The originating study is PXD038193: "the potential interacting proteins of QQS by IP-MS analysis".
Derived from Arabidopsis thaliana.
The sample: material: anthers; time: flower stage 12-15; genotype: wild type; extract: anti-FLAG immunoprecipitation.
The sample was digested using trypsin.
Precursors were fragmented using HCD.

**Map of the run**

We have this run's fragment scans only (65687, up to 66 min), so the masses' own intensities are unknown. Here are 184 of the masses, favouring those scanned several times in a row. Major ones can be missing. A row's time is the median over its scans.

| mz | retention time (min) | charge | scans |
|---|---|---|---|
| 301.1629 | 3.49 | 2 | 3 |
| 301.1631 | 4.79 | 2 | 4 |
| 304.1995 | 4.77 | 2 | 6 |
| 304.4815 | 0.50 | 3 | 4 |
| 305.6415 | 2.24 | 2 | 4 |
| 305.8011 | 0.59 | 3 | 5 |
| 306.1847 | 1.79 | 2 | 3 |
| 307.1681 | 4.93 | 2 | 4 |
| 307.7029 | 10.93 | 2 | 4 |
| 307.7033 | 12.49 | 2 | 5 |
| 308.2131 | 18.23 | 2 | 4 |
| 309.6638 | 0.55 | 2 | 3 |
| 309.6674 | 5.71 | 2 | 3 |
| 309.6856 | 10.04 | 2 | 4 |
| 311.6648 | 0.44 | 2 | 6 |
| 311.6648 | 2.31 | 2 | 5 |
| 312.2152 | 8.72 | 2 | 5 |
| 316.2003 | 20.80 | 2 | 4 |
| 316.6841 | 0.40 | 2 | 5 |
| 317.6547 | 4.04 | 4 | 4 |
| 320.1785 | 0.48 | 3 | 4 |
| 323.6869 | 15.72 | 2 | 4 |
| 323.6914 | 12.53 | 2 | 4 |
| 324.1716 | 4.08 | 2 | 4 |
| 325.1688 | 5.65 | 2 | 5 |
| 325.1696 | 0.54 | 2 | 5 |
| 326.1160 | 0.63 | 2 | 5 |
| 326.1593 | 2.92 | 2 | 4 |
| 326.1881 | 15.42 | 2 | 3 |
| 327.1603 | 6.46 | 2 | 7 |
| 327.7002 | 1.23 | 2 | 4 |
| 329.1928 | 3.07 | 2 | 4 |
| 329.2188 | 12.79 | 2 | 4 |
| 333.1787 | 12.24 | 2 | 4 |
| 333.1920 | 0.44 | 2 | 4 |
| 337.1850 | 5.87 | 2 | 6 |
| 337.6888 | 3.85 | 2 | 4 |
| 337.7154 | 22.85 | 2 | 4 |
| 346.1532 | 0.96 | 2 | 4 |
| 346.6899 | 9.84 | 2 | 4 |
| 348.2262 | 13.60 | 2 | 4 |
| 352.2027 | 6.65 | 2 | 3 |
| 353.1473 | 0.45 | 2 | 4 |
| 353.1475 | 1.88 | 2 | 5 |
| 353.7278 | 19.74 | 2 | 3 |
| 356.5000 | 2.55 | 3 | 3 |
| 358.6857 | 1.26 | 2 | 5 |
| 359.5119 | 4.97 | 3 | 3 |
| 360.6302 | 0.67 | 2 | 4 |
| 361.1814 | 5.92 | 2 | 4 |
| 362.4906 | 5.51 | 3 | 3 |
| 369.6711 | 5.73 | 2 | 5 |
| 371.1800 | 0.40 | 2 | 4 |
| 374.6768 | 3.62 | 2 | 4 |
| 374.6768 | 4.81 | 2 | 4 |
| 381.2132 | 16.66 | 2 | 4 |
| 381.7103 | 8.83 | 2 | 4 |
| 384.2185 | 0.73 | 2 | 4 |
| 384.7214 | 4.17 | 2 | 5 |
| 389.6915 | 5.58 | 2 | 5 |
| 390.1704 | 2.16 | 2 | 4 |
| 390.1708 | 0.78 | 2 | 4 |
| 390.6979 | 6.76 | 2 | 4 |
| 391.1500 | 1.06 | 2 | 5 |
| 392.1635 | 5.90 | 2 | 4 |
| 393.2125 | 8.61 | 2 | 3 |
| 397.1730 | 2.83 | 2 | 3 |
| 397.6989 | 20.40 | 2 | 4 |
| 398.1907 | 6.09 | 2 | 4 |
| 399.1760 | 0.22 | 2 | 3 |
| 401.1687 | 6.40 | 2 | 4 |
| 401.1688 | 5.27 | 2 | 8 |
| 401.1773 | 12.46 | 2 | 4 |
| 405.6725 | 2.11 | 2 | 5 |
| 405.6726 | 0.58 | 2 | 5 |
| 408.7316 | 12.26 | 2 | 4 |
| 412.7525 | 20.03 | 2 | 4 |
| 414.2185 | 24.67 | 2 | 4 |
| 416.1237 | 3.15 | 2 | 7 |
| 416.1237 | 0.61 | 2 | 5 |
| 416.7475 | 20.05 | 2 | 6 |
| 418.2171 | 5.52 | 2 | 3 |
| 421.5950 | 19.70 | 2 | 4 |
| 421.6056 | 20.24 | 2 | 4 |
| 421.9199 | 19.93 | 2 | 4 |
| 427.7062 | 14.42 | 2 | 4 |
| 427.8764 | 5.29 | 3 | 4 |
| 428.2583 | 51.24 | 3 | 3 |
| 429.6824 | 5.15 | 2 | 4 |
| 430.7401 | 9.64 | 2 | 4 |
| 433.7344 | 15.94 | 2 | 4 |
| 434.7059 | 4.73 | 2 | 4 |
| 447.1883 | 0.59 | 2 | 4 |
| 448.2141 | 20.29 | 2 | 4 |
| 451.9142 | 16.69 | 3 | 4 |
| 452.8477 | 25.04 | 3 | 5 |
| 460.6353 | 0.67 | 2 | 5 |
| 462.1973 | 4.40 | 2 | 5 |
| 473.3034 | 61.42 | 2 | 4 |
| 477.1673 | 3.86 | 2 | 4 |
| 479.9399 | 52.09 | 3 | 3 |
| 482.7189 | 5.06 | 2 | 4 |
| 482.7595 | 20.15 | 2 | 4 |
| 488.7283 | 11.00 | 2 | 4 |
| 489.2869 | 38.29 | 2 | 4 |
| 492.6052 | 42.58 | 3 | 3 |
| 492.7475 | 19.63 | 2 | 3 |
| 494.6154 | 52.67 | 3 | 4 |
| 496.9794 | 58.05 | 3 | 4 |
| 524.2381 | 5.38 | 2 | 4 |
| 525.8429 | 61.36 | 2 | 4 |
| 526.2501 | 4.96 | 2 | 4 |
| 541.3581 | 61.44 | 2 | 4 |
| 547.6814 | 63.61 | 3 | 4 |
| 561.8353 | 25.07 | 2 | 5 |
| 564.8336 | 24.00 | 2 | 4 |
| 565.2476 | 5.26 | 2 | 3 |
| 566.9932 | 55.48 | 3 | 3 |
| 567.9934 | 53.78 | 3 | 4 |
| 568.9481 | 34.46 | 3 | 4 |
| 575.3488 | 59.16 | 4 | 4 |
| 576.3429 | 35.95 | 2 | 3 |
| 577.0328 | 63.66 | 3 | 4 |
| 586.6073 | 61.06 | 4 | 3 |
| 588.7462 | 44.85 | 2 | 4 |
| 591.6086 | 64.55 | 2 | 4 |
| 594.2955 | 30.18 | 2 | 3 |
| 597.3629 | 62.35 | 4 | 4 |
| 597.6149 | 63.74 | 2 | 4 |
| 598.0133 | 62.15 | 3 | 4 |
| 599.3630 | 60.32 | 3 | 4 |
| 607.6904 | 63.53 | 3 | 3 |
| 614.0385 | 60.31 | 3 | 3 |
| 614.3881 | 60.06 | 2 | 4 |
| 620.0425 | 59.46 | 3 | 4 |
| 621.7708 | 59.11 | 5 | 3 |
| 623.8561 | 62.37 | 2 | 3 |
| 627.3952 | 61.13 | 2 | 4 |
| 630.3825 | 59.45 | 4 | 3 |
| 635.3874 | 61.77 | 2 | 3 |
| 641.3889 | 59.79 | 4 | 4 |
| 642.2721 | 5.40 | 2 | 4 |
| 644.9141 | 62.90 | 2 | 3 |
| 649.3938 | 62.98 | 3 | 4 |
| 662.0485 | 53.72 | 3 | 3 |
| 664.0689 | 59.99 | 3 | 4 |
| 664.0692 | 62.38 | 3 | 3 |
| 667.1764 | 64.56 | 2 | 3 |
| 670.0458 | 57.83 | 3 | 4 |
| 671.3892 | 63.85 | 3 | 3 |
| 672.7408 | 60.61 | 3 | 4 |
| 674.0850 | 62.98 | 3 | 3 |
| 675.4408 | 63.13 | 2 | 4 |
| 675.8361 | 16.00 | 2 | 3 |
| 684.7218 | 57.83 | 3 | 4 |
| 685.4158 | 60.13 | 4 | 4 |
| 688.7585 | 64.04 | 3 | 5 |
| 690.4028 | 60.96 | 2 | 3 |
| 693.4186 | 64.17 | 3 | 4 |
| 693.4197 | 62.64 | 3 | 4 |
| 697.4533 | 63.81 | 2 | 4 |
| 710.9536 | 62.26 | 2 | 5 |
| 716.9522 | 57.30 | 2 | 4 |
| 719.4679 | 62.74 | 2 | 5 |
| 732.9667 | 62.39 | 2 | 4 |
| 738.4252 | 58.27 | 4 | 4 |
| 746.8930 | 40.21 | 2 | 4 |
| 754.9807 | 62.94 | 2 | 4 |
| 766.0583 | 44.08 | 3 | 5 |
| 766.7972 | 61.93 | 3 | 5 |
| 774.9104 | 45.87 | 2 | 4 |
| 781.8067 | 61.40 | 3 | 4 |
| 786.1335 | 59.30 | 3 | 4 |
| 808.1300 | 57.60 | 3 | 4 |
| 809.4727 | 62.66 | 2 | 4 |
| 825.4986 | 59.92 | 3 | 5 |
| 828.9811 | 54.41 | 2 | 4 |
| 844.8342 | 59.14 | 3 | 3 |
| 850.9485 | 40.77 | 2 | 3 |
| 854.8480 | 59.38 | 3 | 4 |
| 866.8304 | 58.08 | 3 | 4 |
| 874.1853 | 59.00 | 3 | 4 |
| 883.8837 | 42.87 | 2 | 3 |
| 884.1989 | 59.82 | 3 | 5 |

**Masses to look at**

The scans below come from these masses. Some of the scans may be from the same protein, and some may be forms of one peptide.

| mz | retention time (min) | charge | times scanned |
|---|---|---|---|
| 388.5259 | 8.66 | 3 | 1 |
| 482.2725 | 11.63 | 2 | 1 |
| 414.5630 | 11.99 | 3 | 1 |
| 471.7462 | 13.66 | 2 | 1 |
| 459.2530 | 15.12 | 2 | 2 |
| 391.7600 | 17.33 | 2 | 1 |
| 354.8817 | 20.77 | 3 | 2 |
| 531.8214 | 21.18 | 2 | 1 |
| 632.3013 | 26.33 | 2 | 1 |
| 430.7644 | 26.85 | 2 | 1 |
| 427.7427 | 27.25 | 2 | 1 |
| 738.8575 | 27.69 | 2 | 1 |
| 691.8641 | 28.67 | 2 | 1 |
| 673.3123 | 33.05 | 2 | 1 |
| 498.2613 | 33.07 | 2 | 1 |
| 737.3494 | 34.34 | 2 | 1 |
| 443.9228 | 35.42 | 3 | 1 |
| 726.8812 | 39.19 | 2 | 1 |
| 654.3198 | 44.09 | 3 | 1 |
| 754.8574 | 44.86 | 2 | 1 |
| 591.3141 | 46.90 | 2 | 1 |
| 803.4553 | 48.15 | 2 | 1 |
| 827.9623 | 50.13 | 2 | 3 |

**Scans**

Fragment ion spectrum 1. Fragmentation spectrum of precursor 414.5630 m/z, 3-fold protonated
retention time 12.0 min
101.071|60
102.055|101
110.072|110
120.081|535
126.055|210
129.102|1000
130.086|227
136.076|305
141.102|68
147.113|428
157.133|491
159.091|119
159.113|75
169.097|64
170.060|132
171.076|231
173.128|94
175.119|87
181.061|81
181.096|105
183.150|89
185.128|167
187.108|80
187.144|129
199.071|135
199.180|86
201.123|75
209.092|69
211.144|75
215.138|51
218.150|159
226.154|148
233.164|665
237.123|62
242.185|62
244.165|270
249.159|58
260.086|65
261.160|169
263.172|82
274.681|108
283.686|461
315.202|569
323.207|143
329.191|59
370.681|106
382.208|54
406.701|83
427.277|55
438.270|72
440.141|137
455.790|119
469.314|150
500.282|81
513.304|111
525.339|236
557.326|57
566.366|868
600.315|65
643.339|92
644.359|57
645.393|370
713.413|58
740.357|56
Putative peptide: ESDGSLKPLPAK
Confidence in the match: near certain, 99%
Peak identities:
- 129.10: y(1)-18
- 315.20: y(3)
- 147.11: y(1)
- 525.34: y(5)
- 130.09: y(1)-17
- 218.15: y(2)
- 199.07: b(2)-18
- 455.79: y(9)^2
- 513.30: y(10)^2
- 102.06: a(1)
- 263.17: y(5)^2
- 201.12: y(2)-17
- 260.09: int. SDG
- 427.28: y(8)^2

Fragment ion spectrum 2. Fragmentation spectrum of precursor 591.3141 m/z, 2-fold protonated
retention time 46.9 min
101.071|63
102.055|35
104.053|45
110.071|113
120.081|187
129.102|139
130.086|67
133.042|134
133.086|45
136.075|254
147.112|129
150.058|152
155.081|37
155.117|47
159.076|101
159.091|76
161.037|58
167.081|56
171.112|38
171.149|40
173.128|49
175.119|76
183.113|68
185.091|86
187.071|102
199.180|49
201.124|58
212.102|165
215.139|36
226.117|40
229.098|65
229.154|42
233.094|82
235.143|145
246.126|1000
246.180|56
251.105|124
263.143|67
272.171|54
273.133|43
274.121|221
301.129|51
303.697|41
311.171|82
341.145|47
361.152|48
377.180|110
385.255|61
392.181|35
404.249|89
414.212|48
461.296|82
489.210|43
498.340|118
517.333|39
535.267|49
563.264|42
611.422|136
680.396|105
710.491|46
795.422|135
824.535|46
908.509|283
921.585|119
Putative peptide: C[+57.0215]ILDYLGTVK
Confidence in the match: near certain, 99%
Peak identities:
- 246.13: a(2)
- 908.51: y(8)
- 136.08: immonium Y
- 274.12: b(2)
- 129.10: y(1)-18
- 795.42: y(7)
- 133.04: a(1)
- 147.11: y(1)
- 680.40: y(6)
- 159.08: int. GT
- 404.25: y(4)
- 183.11: int. TV-18
- 130.09: y(1)-17
- 201.12: int. TV
- 246.18: y(2)
- 173.13: int. TV-28
- 229.15: y(2)-17
- 517.33: y(5)
- 171.11: int. LG
- 392.18: int. LDY
Probable second peptide in the scan: EMPNVLILPR (2+, m/z 591.34): y(1) 175.12, y(2) 272.17, y(3) 385.26, y(4) 498.34, y(5) 611.42, y(6) 710.49, y(7) 824.54, y(8) 921.59

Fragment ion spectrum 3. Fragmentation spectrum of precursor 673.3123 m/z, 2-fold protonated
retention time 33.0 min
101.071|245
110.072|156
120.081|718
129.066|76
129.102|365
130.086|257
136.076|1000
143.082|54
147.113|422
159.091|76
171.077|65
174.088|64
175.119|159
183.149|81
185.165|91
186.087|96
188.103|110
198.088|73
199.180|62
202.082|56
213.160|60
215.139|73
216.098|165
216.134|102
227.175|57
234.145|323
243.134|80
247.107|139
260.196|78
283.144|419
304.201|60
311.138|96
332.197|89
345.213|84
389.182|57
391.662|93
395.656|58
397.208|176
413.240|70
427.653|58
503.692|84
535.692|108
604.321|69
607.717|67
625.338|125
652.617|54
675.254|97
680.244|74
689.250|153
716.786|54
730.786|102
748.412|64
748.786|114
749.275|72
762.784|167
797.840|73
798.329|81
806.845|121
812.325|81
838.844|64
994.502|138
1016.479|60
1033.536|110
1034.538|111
Putative peptide: unassigned

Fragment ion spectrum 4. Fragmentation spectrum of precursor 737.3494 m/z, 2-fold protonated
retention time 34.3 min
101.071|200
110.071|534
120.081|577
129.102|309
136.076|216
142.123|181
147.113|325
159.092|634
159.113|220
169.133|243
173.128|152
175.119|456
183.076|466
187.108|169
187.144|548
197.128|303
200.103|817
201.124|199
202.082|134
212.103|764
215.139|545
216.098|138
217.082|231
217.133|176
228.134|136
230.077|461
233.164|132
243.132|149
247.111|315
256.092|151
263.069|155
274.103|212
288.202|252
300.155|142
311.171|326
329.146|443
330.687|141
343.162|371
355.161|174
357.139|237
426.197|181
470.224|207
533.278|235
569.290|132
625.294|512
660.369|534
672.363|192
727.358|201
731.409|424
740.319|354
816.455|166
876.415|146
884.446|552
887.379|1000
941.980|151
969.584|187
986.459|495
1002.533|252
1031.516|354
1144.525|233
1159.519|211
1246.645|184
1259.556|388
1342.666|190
Putative peptide: LTDGTVFDSSFER
Confidence in the match: near certain, 99%
Peak identities:
- 120.08: immonium F
- 187.14: a(2)
- 215.14: b(2)
- 625.29: y(5)
- 986.46: y(8)
- 175.12: y(1)
- 1259.56: y(11)
- 740.32: y(6)
- 197.13: b(2)-18
- 1144.53: y(10)
- 274.10: int. TDG
- 470.22: b(5)-18
- 256.09: int. TDG-18
- 569.29: b(6)-18

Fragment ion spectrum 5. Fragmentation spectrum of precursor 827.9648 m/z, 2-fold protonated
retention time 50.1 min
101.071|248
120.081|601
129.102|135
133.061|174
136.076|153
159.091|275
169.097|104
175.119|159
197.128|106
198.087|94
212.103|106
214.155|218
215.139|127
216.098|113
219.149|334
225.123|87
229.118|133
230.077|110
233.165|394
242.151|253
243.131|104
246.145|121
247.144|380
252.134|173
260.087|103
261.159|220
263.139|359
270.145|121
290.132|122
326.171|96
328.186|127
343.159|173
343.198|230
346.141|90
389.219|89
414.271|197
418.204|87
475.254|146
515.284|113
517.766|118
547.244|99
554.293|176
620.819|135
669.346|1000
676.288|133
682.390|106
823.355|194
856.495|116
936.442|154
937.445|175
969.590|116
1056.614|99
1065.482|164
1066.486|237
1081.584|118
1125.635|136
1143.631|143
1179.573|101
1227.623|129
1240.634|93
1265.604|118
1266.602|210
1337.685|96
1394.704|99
Putative peptide: FVIDVANTLKPNPNL
Confidence in the match: near certain, 99%
Peak identities:
- 120.08: immonium F
- 247.14: b(2)
- 219.15: a(2)
- 343.20: y(3)
- 554.29: y(5)
- 475.25: b(4)
- 229.12: y(2)-17
- 328.19: int. VID
- 246.15: y(2)
- 682.39: y(6)
- 326.17: y(3)-17
Probable second peptide in the scan: FLQSLELFEENER (2+, m/z 827.41): y(1) 175.12, b(2) 261.16, b(3) 389.22, y(3) 418.20, y(4) 547.24, y(5) 676.29, y(6) 823.36, y(7) 936.44, y(8) 1065.48, y(10) 1265.60

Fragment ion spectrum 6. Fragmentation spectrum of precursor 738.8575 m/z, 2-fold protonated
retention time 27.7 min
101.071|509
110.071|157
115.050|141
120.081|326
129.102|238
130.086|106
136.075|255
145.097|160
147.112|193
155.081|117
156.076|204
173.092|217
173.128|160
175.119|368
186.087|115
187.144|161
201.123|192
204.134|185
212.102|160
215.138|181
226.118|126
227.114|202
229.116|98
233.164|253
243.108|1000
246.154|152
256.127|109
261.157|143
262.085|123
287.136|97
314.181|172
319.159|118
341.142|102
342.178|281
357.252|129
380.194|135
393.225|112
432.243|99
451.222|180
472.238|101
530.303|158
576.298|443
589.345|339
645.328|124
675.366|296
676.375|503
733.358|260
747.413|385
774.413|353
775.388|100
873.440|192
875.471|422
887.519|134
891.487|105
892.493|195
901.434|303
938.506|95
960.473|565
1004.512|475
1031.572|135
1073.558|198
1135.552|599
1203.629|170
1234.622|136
Putative peptide: AATC[+57.0215]LSVEDAVNAR
Confidence in the match: very likely, 90%
Peak identities:
- 960.47: y(9)
- 175.12: y(1)
- 1073.56: y(10)
- 873.44: y(8)
- 530.30: y(5)
- 246.15: y(2)
- 226.12: b(3)-18
- 645.33: y(6)

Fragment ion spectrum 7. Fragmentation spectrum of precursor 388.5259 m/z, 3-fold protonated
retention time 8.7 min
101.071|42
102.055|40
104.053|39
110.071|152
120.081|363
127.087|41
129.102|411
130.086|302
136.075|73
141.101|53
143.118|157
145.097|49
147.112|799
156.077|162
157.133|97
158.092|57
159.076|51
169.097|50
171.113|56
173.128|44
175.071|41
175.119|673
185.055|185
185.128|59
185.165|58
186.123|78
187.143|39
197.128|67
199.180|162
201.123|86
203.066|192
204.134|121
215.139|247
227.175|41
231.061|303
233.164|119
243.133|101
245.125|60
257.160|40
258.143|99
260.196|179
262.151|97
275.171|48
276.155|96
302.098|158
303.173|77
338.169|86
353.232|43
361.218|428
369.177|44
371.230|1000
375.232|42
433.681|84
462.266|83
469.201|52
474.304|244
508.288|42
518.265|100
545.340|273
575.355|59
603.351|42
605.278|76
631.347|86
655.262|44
Putative peptide: LIAPNHTC[+57.0215]TH
Confidence in the match: toss-up, 55%
Next best: something unlisted (toss-up, 45%)
Peak identities:
- 156.08: y(1)
- 199.18: a(2)
- 110.07: immonium H
- 433.68: y(7)^2
- 469.20: y(8)^2
- 655.26: y(5)
- 227.18: b(2)

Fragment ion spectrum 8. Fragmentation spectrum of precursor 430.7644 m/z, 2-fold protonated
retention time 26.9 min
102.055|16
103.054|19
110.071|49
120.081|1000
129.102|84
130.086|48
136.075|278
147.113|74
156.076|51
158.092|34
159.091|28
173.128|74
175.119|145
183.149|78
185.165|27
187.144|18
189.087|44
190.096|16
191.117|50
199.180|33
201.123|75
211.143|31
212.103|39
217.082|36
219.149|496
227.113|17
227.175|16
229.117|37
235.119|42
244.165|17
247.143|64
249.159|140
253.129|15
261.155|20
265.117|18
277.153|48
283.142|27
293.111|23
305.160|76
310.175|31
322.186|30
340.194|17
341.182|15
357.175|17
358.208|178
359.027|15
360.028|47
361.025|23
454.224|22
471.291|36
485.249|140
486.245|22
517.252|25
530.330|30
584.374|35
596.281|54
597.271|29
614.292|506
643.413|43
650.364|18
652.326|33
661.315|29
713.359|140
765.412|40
Putative peptide: YLILPNK
Confidence in the match: near certain, 99%
Peak identities:
- 136.08: immonium Y
- 358.21: y(3)
- 249.16: a(2)
- 129.10: y(1)-18
- 147.11: y(1)
- 130.09: y(1)-17
- 277.15: b(2)
- 471.29: y(4)
- 584.37: y(5)
- 261.16: y(2)
- 340.19: y(3)-18
- 341.18: y(3)-17

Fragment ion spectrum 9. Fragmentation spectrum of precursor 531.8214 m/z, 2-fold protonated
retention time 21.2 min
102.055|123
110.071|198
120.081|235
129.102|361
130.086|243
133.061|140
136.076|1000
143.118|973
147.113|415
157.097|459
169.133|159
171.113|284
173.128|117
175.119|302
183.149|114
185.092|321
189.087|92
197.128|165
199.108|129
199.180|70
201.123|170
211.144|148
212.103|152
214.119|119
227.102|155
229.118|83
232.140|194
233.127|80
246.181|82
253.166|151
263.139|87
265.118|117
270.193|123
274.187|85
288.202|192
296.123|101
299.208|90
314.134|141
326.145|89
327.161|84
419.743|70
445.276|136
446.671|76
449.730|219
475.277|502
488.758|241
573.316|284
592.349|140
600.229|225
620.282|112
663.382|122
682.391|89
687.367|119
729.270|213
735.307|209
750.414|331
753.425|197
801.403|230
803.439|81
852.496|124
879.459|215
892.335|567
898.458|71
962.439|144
Putative peptide: LPVAHDGLLK
Confidence in the match: near certain, 99%
Peak identities:
- 475.28: y(9)^2
- 147.11: y(1)
- 129.10: y(1)-18
- 130.09: y(1)-17
- 110.07: immonium H
- 753.43: y(7)
- 211.14: b(2)
- 852.50: y(8)
- 183.15: a(2)
- 682.39: y(6)
- 803.44: b(8)

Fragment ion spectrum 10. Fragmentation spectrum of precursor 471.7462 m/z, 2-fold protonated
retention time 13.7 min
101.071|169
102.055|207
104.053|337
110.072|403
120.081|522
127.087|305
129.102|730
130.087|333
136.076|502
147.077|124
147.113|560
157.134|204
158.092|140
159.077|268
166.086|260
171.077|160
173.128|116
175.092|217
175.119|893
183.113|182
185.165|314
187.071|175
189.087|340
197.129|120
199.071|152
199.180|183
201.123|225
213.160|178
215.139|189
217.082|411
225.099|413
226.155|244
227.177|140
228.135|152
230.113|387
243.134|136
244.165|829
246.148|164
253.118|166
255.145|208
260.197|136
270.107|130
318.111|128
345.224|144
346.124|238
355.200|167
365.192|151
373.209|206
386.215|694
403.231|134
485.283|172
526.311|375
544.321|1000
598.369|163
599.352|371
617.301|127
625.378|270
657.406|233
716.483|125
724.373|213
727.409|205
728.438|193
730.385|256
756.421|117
Putative peptide: DAMVTHLR
Confidence in the match: very likely, 95%
Peak identities:
- 175.12: y(1)
- 110.07: immonium H
- 526.31: y(4)
- 104.05: immonium M
- 625.38: y(5)
- 159.08: a(2)
- 255.15: y(4)-17^2
- 187.07: b(2)
- 158.09: y(1)-17
- 318.11: b(3)
- 756.42: y(6)

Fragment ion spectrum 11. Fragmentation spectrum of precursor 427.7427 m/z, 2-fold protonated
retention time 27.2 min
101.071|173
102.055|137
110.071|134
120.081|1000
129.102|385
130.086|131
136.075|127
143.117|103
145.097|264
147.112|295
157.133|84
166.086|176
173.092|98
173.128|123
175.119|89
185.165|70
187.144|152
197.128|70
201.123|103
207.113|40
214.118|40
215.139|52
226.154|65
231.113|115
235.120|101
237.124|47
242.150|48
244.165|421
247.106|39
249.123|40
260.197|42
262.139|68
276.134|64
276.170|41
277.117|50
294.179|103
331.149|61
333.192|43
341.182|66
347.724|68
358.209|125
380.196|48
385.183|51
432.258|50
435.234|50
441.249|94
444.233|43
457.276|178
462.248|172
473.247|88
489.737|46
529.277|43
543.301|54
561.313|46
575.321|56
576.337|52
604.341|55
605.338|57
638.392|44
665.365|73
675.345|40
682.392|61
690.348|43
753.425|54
Putative peptide: TAQIFFK
Confidence in the match: near certain, 99%
Peak identities:
- 120.08: immonium F
- 129.10: y(1)-18
- 147.11: y(1)
- 145.10: a(2)
- 101.07: immonium Q
- 130.09: y(1)-17
- 294.18: y(2)
- 173.09: b(2)
- 441.25: y(3)
- 665.37: y(5)-17
- 682.39: y(5)
- 753.43: y(6)
- 276.17: y(2)-18

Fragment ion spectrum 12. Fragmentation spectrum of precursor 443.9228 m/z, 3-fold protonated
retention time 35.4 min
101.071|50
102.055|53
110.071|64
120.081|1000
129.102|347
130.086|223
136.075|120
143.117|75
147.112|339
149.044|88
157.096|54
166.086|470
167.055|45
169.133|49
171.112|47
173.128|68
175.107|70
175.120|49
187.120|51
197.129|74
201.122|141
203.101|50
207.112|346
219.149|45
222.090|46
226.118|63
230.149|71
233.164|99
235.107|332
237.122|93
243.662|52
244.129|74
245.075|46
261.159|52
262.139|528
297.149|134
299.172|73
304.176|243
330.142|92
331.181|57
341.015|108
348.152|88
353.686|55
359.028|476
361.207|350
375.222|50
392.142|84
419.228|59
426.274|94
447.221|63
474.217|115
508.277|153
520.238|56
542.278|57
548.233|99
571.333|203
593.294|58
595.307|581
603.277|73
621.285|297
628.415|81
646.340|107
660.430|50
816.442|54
Putative peptide: RFPIGLEEQIK
Confidence in the match: near certain, 99%
Peak identities:
- 120.08: immonium F
- 129.10: y(1)-18
- 147.11: y(1)
- 304.18: b(2)
- 130.09: y(1)-17
- 571.33: b(5)
- 646.34: y(5)
- 816.44: y(7)
- 102.06: immonium E
- 101.07: immonium Q

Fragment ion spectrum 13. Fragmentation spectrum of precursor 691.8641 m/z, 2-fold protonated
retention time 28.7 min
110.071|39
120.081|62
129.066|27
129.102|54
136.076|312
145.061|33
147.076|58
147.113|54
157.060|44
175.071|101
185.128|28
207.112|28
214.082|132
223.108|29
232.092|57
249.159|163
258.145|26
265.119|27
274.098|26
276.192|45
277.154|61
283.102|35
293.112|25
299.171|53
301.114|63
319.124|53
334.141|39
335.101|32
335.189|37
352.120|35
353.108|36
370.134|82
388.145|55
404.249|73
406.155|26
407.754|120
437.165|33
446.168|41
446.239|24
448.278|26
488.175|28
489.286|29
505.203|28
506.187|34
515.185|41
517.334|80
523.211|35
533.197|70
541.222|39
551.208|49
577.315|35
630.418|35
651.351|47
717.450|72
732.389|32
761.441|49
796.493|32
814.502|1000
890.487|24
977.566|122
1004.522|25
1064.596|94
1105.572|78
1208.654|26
Putative peptide: IYTNEAIELSTK picked at isotope +1
Confidence in the match: very likely, 95%
Peak identities:
- 136.08: immonium Y
- 249.16: a(2)
- 1105.57: y(10)
- 277.15: b(2)
- 147.11: y(1)
- 129.10: y(1)-18
- 761.44: y(7)
- 335.19: y(3)
- 577.32: y(5)
- 448.28: y(4)
- 1004.52: y(9)
- 890.49: y(8)

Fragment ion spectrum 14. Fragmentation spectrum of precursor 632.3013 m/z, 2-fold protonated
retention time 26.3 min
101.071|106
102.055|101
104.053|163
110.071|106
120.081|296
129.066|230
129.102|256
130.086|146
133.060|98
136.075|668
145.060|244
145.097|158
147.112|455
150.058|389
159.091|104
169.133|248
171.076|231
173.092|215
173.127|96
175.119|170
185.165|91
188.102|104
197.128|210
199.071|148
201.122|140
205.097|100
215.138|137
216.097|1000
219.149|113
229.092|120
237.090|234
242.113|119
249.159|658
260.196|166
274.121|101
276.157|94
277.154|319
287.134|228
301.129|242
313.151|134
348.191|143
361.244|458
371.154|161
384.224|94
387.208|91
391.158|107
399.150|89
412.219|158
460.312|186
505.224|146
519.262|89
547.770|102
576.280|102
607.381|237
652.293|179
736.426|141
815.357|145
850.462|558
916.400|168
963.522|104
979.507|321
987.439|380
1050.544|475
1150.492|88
Putative peptide: IYATYFGGDEK
Confidence in the match: near certain, 99%
Peak identities:
- 136.08: immonium Y
- 249.16: a(2)
- 147.11: y(1)
- 987.44: y(9)
- 277.15: b(2)
- 120.08: immonium F
- 129.10: y(1)-18
- 652.29: y(6)
- 916.40: y(8)
- 130.09: y(1)-17
- 505.22: y(5)
- 815.36: y(7)
- 348.19: b(3)
- 102.06: immonium E
- 276.16: y(2)
- 1150.49: y(10)

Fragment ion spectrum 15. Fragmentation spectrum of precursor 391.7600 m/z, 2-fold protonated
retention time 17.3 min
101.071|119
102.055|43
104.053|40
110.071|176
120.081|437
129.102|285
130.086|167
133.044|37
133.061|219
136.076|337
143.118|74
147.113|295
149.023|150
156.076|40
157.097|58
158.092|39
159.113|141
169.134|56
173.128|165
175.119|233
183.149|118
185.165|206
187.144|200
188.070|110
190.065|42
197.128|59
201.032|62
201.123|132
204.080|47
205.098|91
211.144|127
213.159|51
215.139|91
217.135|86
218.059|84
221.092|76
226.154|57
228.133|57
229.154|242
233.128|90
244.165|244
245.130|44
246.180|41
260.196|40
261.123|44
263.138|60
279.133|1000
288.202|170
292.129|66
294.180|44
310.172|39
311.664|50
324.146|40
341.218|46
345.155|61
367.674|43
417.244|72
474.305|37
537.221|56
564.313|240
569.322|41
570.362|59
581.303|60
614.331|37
Putative peptide: VLQVVPK
Confidence in the match: long shot, 25%
Next best: something unlisted (likely, 75%)
Peak identities:
- 147.11: y(1)
- 129.10: y(1)-18
- 244.17: y(2)
- 185.17: a(2)
- 130.09: y(1)-17
- 101.07: immonium Q
- 570.36: y(5)
- 226.15: y(2)-18
- 213.16: b(2)
- 341.22: b(3)

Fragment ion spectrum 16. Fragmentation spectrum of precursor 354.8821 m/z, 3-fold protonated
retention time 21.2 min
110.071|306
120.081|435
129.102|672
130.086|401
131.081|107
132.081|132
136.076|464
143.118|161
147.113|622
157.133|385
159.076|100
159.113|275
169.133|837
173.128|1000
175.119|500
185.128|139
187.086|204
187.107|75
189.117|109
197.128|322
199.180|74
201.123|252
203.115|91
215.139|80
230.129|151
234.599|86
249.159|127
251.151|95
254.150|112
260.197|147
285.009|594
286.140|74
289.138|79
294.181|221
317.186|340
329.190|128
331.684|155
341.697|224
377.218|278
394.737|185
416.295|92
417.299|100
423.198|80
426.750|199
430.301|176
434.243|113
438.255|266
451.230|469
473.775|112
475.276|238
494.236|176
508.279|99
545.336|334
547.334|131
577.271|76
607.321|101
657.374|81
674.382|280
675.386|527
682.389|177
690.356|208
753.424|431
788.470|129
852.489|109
Same neutral mass as scan 9, in a different charge state and at about the same time. Recurring here: that scan's y(1), y(6), y(7), y(8) and y(9)^2.
Putative peptide: LPVAHDGLLK
Confidence in the match: near certain, 99%
Peak identities:
- 129.10: y(1)-18
- 147.11: y(1)
- 753.42: y(7)
- 130.09: y(1)-17
- 317.19: y(9)^3
- 110.07: immonium H
- 377.22: y(7)^2
- 475.28: y(9)^2
- 341.70: y(6)^2
- 690.36: b(7)
- 426.75: y(8)^2
- 682.39: y(6)
- 430.30: y(4)
- 260.20: y(2)
- 852.49: y(8)
- 423.20: int. VAHD
- 577.27: int. PVAHDG
- 286.14: int. DGL

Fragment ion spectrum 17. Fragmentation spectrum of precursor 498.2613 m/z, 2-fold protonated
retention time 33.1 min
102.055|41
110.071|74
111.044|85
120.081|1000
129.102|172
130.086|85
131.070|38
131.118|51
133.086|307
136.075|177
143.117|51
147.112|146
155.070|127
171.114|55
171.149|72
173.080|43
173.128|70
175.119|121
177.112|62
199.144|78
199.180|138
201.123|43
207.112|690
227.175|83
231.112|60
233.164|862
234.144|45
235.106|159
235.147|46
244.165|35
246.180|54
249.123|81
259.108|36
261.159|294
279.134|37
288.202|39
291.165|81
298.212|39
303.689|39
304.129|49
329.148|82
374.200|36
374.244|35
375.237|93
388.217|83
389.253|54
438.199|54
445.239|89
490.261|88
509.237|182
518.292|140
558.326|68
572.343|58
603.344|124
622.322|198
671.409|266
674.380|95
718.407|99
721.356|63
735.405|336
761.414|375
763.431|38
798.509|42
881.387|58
Putative peptide: SFSALDSLR
Confidence in the match: near certain, 99%
Peak identities:
- 120.08: immonium F
- 207.11: a(2)
- 761.41: y(7)
- 235.11: b(2)
- 603.34: y(5)
- 175.12: y(1)
- 674.38: y(6)
- 375.24: y(3)
- 490.26: y(4)
- 304.13: b(3)-18
- 288.20: y(2)

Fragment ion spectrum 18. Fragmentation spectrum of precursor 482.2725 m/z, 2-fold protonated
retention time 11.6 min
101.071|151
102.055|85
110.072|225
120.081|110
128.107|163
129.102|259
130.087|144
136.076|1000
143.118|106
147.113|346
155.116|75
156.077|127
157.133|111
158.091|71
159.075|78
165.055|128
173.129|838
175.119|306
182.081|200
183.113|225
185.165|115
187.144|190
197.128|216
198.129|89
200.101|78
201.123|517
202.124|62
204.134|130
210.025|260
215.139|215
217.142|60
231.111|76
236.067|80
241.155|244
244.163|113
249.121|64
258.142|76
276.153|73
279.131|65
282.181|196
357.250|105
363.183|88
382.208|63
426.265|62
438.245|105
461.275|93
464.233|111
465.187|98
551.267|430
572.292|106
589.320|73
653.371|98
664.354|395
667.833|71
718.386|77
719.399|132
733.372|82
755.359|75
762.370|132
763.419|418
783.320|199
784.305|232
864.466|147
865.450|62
Putative peptide: VTVISTSEK
Confidence in the match: near certain, 99%
Peak identities:
- 173.13: a(2)
- 201.12: b(2)
- 551.27: y(5)
- 763.42: y(7)
- 664.35: y(6)
- 147.11: y(1)
- 129.10: y(1)-18
- 183.11: b(2)-18
- 282.18: b(3)-18
- 864.47: y(8)
- 130.09: y(1)-17
- 464.23: y(4)
- 363.18: y(3)
- 102.06: immonium E
- 258.14: y(2)-18
- 276.15: y(2)
- 382.21: y(7)^2
- 202.12: b(2) iso1

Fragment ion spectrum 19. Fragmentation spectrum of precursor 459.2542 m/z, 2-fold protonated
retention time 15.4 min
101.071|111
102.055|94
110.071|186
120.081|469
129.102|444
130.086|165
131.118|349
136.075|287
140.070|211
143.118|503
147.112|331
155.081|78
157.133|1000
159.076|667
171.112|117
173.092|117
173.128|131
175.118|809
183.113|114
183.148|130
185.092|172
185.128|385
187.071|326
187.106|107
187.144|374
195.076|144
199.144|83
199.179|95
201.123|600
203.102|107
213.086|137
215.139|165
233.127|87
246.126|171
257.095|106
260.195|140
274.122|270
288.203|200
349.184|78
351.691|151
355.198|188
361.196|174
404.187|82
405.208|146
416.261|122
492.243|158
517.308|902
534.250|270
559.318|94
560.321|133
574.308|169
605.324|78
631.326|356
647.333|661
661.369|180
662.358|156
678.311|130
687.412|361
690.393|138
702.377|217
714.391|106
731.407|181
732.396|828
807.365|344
Putative peptide: ETGITQLR
Confidence in the match: near certain, 99%
Peak identities:
- 517.31: y(4)
- 175.12: y(1)
- 687.41: y(6)
- 288.20: y(2)
- 213.09: b(2)-18
- 416.26: y(3)
- 101.07: immonium Q
- 203.10: a(2)
- 102.06: a(1)

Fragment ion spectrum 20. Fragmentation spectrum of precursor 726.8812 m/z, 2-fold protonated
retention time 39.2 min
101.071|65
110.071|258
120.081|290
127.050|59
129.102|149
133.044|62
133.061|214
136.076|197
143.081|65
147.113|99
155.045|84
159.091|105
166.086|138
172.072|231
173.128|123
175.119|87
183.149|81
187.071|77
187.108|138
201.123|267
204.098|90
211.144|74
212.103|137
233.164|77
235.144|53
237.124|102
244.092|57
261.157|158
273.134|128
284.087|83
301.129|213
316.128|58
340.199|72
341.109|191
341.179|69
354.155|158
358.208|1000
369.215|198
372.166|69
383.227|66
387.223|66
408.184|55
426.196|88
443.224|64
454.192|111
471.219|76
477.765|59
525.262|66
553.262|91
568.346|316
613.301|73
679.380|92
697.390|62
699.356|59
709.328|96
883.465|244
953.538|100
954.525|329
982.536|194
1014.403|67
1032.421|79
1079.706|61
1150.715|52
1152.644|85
Putative peptide: GNEGLVWEPIPNK
Confidence in the match: near certain, 99%
Peak identities:
- 358.21: y(3)
- 568.35: y(5)
- 883.47: y(7)
- 172.07: b(2)
- 982.54: y(8)
- 341.11: b(4)-17
- 261.16: y(2)
- 129.10: y(1)-18
- 454.19: b(5)-17
- 159.09: immonium W
- 147.11: y(1)
- 679.38: y(6)-18
- 553.26: b(6)-17
- 1152.64: y(10)
- 155.05: b(2)-17
- 284.09: b(3)-17
- 471.22: b(5)
- 340.20: y(3)-18
- 341.18: y(3)-17
- 443.22: a(5)
- 697.39: y(6)

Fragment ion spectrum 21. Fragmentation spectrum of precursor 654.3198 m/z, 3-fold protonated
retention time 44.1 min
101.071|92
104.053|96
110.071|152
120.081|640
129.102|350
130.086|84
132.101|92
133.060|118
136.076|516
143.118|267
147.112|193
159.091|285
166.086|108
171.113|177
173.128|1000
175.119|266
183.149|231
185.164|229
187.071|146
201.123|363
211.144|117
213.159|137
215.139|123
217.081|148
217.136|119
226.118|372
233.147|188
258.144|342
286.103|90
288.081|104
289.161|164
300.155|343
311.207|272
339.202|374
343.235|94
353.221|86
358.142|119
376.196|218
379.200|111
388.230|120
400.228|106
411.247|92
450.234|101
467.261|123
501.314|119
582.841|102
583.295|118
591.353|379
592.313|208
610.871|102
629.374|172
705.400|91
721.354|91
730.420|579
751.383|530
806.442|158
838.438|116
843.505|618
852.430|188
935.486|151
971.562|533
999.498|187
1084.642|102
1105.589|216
Putative peptide: ADLVDGDYLFTPAGDVHR
Confidence in the match: very likely, 90%
Peak identities:
- 120.08: immonium F
- 751.38: y(7)
- 136.08: immonium Y
- 226.12: int. PAG
- 300.16: b(3)
- 175.12: y(1)
- 376.20: y(7)^2
- 852.43: y(8)
- 999.50: y(9)
- 110.07: immonium H
- 187.07: b(2)
- 583.30: y(5)
- 288.08: int. DGD
- 411.25: y(3)

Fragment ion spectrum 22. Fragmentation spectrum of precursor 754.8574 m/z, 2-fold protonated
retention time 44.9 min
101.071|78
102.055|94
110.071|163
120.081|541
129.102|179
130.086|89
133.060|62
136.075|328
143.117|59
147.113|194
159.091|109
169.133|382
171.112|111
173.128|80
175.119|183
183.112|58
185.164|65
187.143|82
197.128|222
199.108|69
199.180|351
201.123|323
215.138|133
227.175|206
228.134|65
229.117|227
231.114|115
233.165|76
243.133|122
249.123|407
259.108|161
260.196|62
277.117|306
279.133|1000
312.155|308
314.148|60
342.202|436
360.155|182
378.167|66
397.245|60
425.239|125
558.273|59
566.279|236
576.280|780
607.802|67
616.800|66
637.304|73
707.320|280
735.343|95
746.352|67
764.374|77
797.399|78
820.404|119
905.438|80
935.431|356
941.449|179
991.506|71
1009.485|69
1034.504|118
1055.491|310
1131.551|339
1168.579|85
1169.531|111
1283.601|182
Putative peptide: EFTPVDIMPGGSMK
Confidence in the match: near certain, 99%
Peak identities:
- 576.28: y(6)
- 120.08: immonium F
- 249.12: a(2)
- 935.43: y(9)
- 1131.55: y(11)
- 312.16: int. PVD
- 277.12: b(2)
- 707.32: y(7)
- 566.28: y(11)^2
- 147.11: y(1)
- 360.16: b(3)-18
- 129.10: y(1)-18
- 259.11: b(2)-18
- 425.24: int. PVDI
- 820.40: y(8)
- 1034.50: y(10)
- 102.06: a(1)
- 130.09: y(1)-17
- 746.35: prec-17^2
- 607.80: y(12)-18^2
- 378.17: b(3)
- 616.80: y(12)^2
- 558.27: y(6)-18

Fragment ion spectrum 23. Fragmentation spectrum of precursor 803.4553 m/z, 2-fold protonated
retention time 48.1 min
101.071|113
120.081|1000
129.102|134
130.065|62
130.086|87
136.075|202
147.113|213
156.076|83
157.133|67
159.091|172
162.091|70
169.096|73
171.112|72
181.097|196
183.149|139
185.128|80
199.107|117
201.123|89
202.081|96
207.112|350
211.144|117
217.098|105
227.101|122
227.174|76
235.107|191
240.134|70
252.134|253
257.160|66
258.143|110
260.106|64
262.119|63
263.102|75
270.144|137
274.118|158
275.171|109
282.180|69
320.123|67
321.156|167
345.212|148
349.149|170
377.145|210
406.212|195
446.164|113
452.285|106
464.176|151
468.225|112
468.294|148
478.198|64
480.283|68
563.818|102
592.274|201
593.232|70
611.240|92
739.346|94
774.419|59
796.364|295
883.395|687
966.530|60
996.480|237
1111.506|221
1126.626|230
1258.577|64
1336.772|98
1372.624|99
Putative peptide: PTAPLPAAIVAC[+57.0215]VPTK
Confidence in the match: very likely, 85%
Next best: something unlisted (long shot, 15%)
Peak identities:
- 252.13: b(3)-18
- 1126.63: y(11)
- 147.11: y(1)
- 181.10: b(2)-18
- 345.21: y(3)
- 270.14: b(3)
- 129.10: y(1)-18
- 199.11: b(2)
- 452.29: a(5)
- 563.82: y(11)^2
- 1336.77: y(13)
- 130.09: y(1)-17
- 171.11: a(2)
- 480.28: b(5)
- 774.42: y(7)

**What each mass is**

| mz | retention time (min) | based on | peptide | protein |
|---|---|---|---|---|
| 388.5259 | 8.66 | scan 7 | LIAPNHTC[+57.0215]TH (uncertain) | ALATS, if the peptide is right |
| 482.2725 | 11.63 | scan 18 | VTVISTSEK | CAD8 |
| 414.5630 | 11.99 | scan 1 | ESDGSLKPLPAK | ALATS |
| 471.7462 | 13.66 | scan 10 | DAMVTHLR | DRT102 |
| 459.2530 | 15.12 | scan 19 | ETGITQLR | SPP |
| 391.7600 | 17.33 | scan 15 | VLQVVPK (only a guess) | RGTA1, if the peptide is right |
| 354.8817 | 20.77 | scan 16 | LPVAHDGLLK | SPP |
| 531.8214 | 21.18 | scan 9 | LPVAHDGLLK | SPP |
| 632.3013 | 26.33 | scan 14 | IYATYFGGDEK | ALATS |
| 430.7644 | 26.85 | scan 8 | YLILPNK | SPP |
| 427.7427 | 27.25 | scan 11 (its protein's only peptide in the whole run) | TAQIFFK | ABCC14 (rests on one peptide) |
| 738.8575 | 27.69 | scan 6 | AATC[+57.0215]LSVEDAVNAR | DRT102 |
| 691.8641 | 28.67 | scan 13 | IYTNEAIELSTK picked at isotope +1 | RGTA1 |
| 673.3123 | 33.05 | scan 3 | unassigned | - |
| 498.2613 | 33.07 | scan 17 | SFSALDSLR | RGTA1 (or a close relative) |
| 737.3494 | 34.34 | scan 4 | LTDGTVFDSSFER | peptidylprolyl isomerase (A0A7G2FII8) (or a close relative) |
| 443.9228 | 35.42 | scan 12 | RFPIGLEEQIK | SPP |
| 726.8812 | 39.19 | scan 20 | GNEGLVWEPIPNK | RGTA1 |
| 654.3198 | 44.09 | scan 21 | ADLVDGDYLFTPAGDVHR | DRT102 |
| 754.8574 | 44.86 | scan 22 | EFTPVDIMPGGSMK | DRT102 |
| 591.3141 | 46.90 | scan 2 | C[+57.0215]ILDYLGTVK | SPP |
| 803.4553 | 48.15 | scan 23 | PTAPLPAAIVAC[+57.0215]VPTK | SPP |
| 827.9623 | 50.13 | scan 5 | FVIDVANTLKPNPNL | CAD8 |

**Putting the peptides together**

- Scans 1 and 14: 2 peptides of Alanine--tRNA ligase (ALATS, P36428). These scans cover residues 187-197 and 278-289 of its 1003 residues. Scan 7 may belong here too.
- Scans 2, 8, 9, 12, 16, 19 and 23: 6 peptides of Stromal processing peptidase, chloroplastic (SPP, Q9FIH8). These scans cover residues 206-212, 349-359, 670-685, 759-766, 963-972 and 1037-1046 of its 1265 residues.
- Scans 5 and 18: 2 peptides of Cinnamyl alcohol dehydrogenase 8 (CAD8, Q02972). These scans cover residues 206-214 and 345-359 of its 359 residues.
- Scans 6, 10, 21 and 22: 4 peptides of DNA damage-repair/toleration protein DRT102 (DRT102, Q05212). These scans cover residues 27-34, 91-104, 196-209 and 257-274 of its 310 residues.
- Scans 13, 17 and 20: 3 peptides of Geranylgeranyl transferase type-2 subunit alpha 1 (RGTA1, Q8VYB7). These scans cover residues 39-50, 303-315 and 569-577 of its 678 residues. 1 of the peptides could also come from a close relative. Scan 15 may belong here too.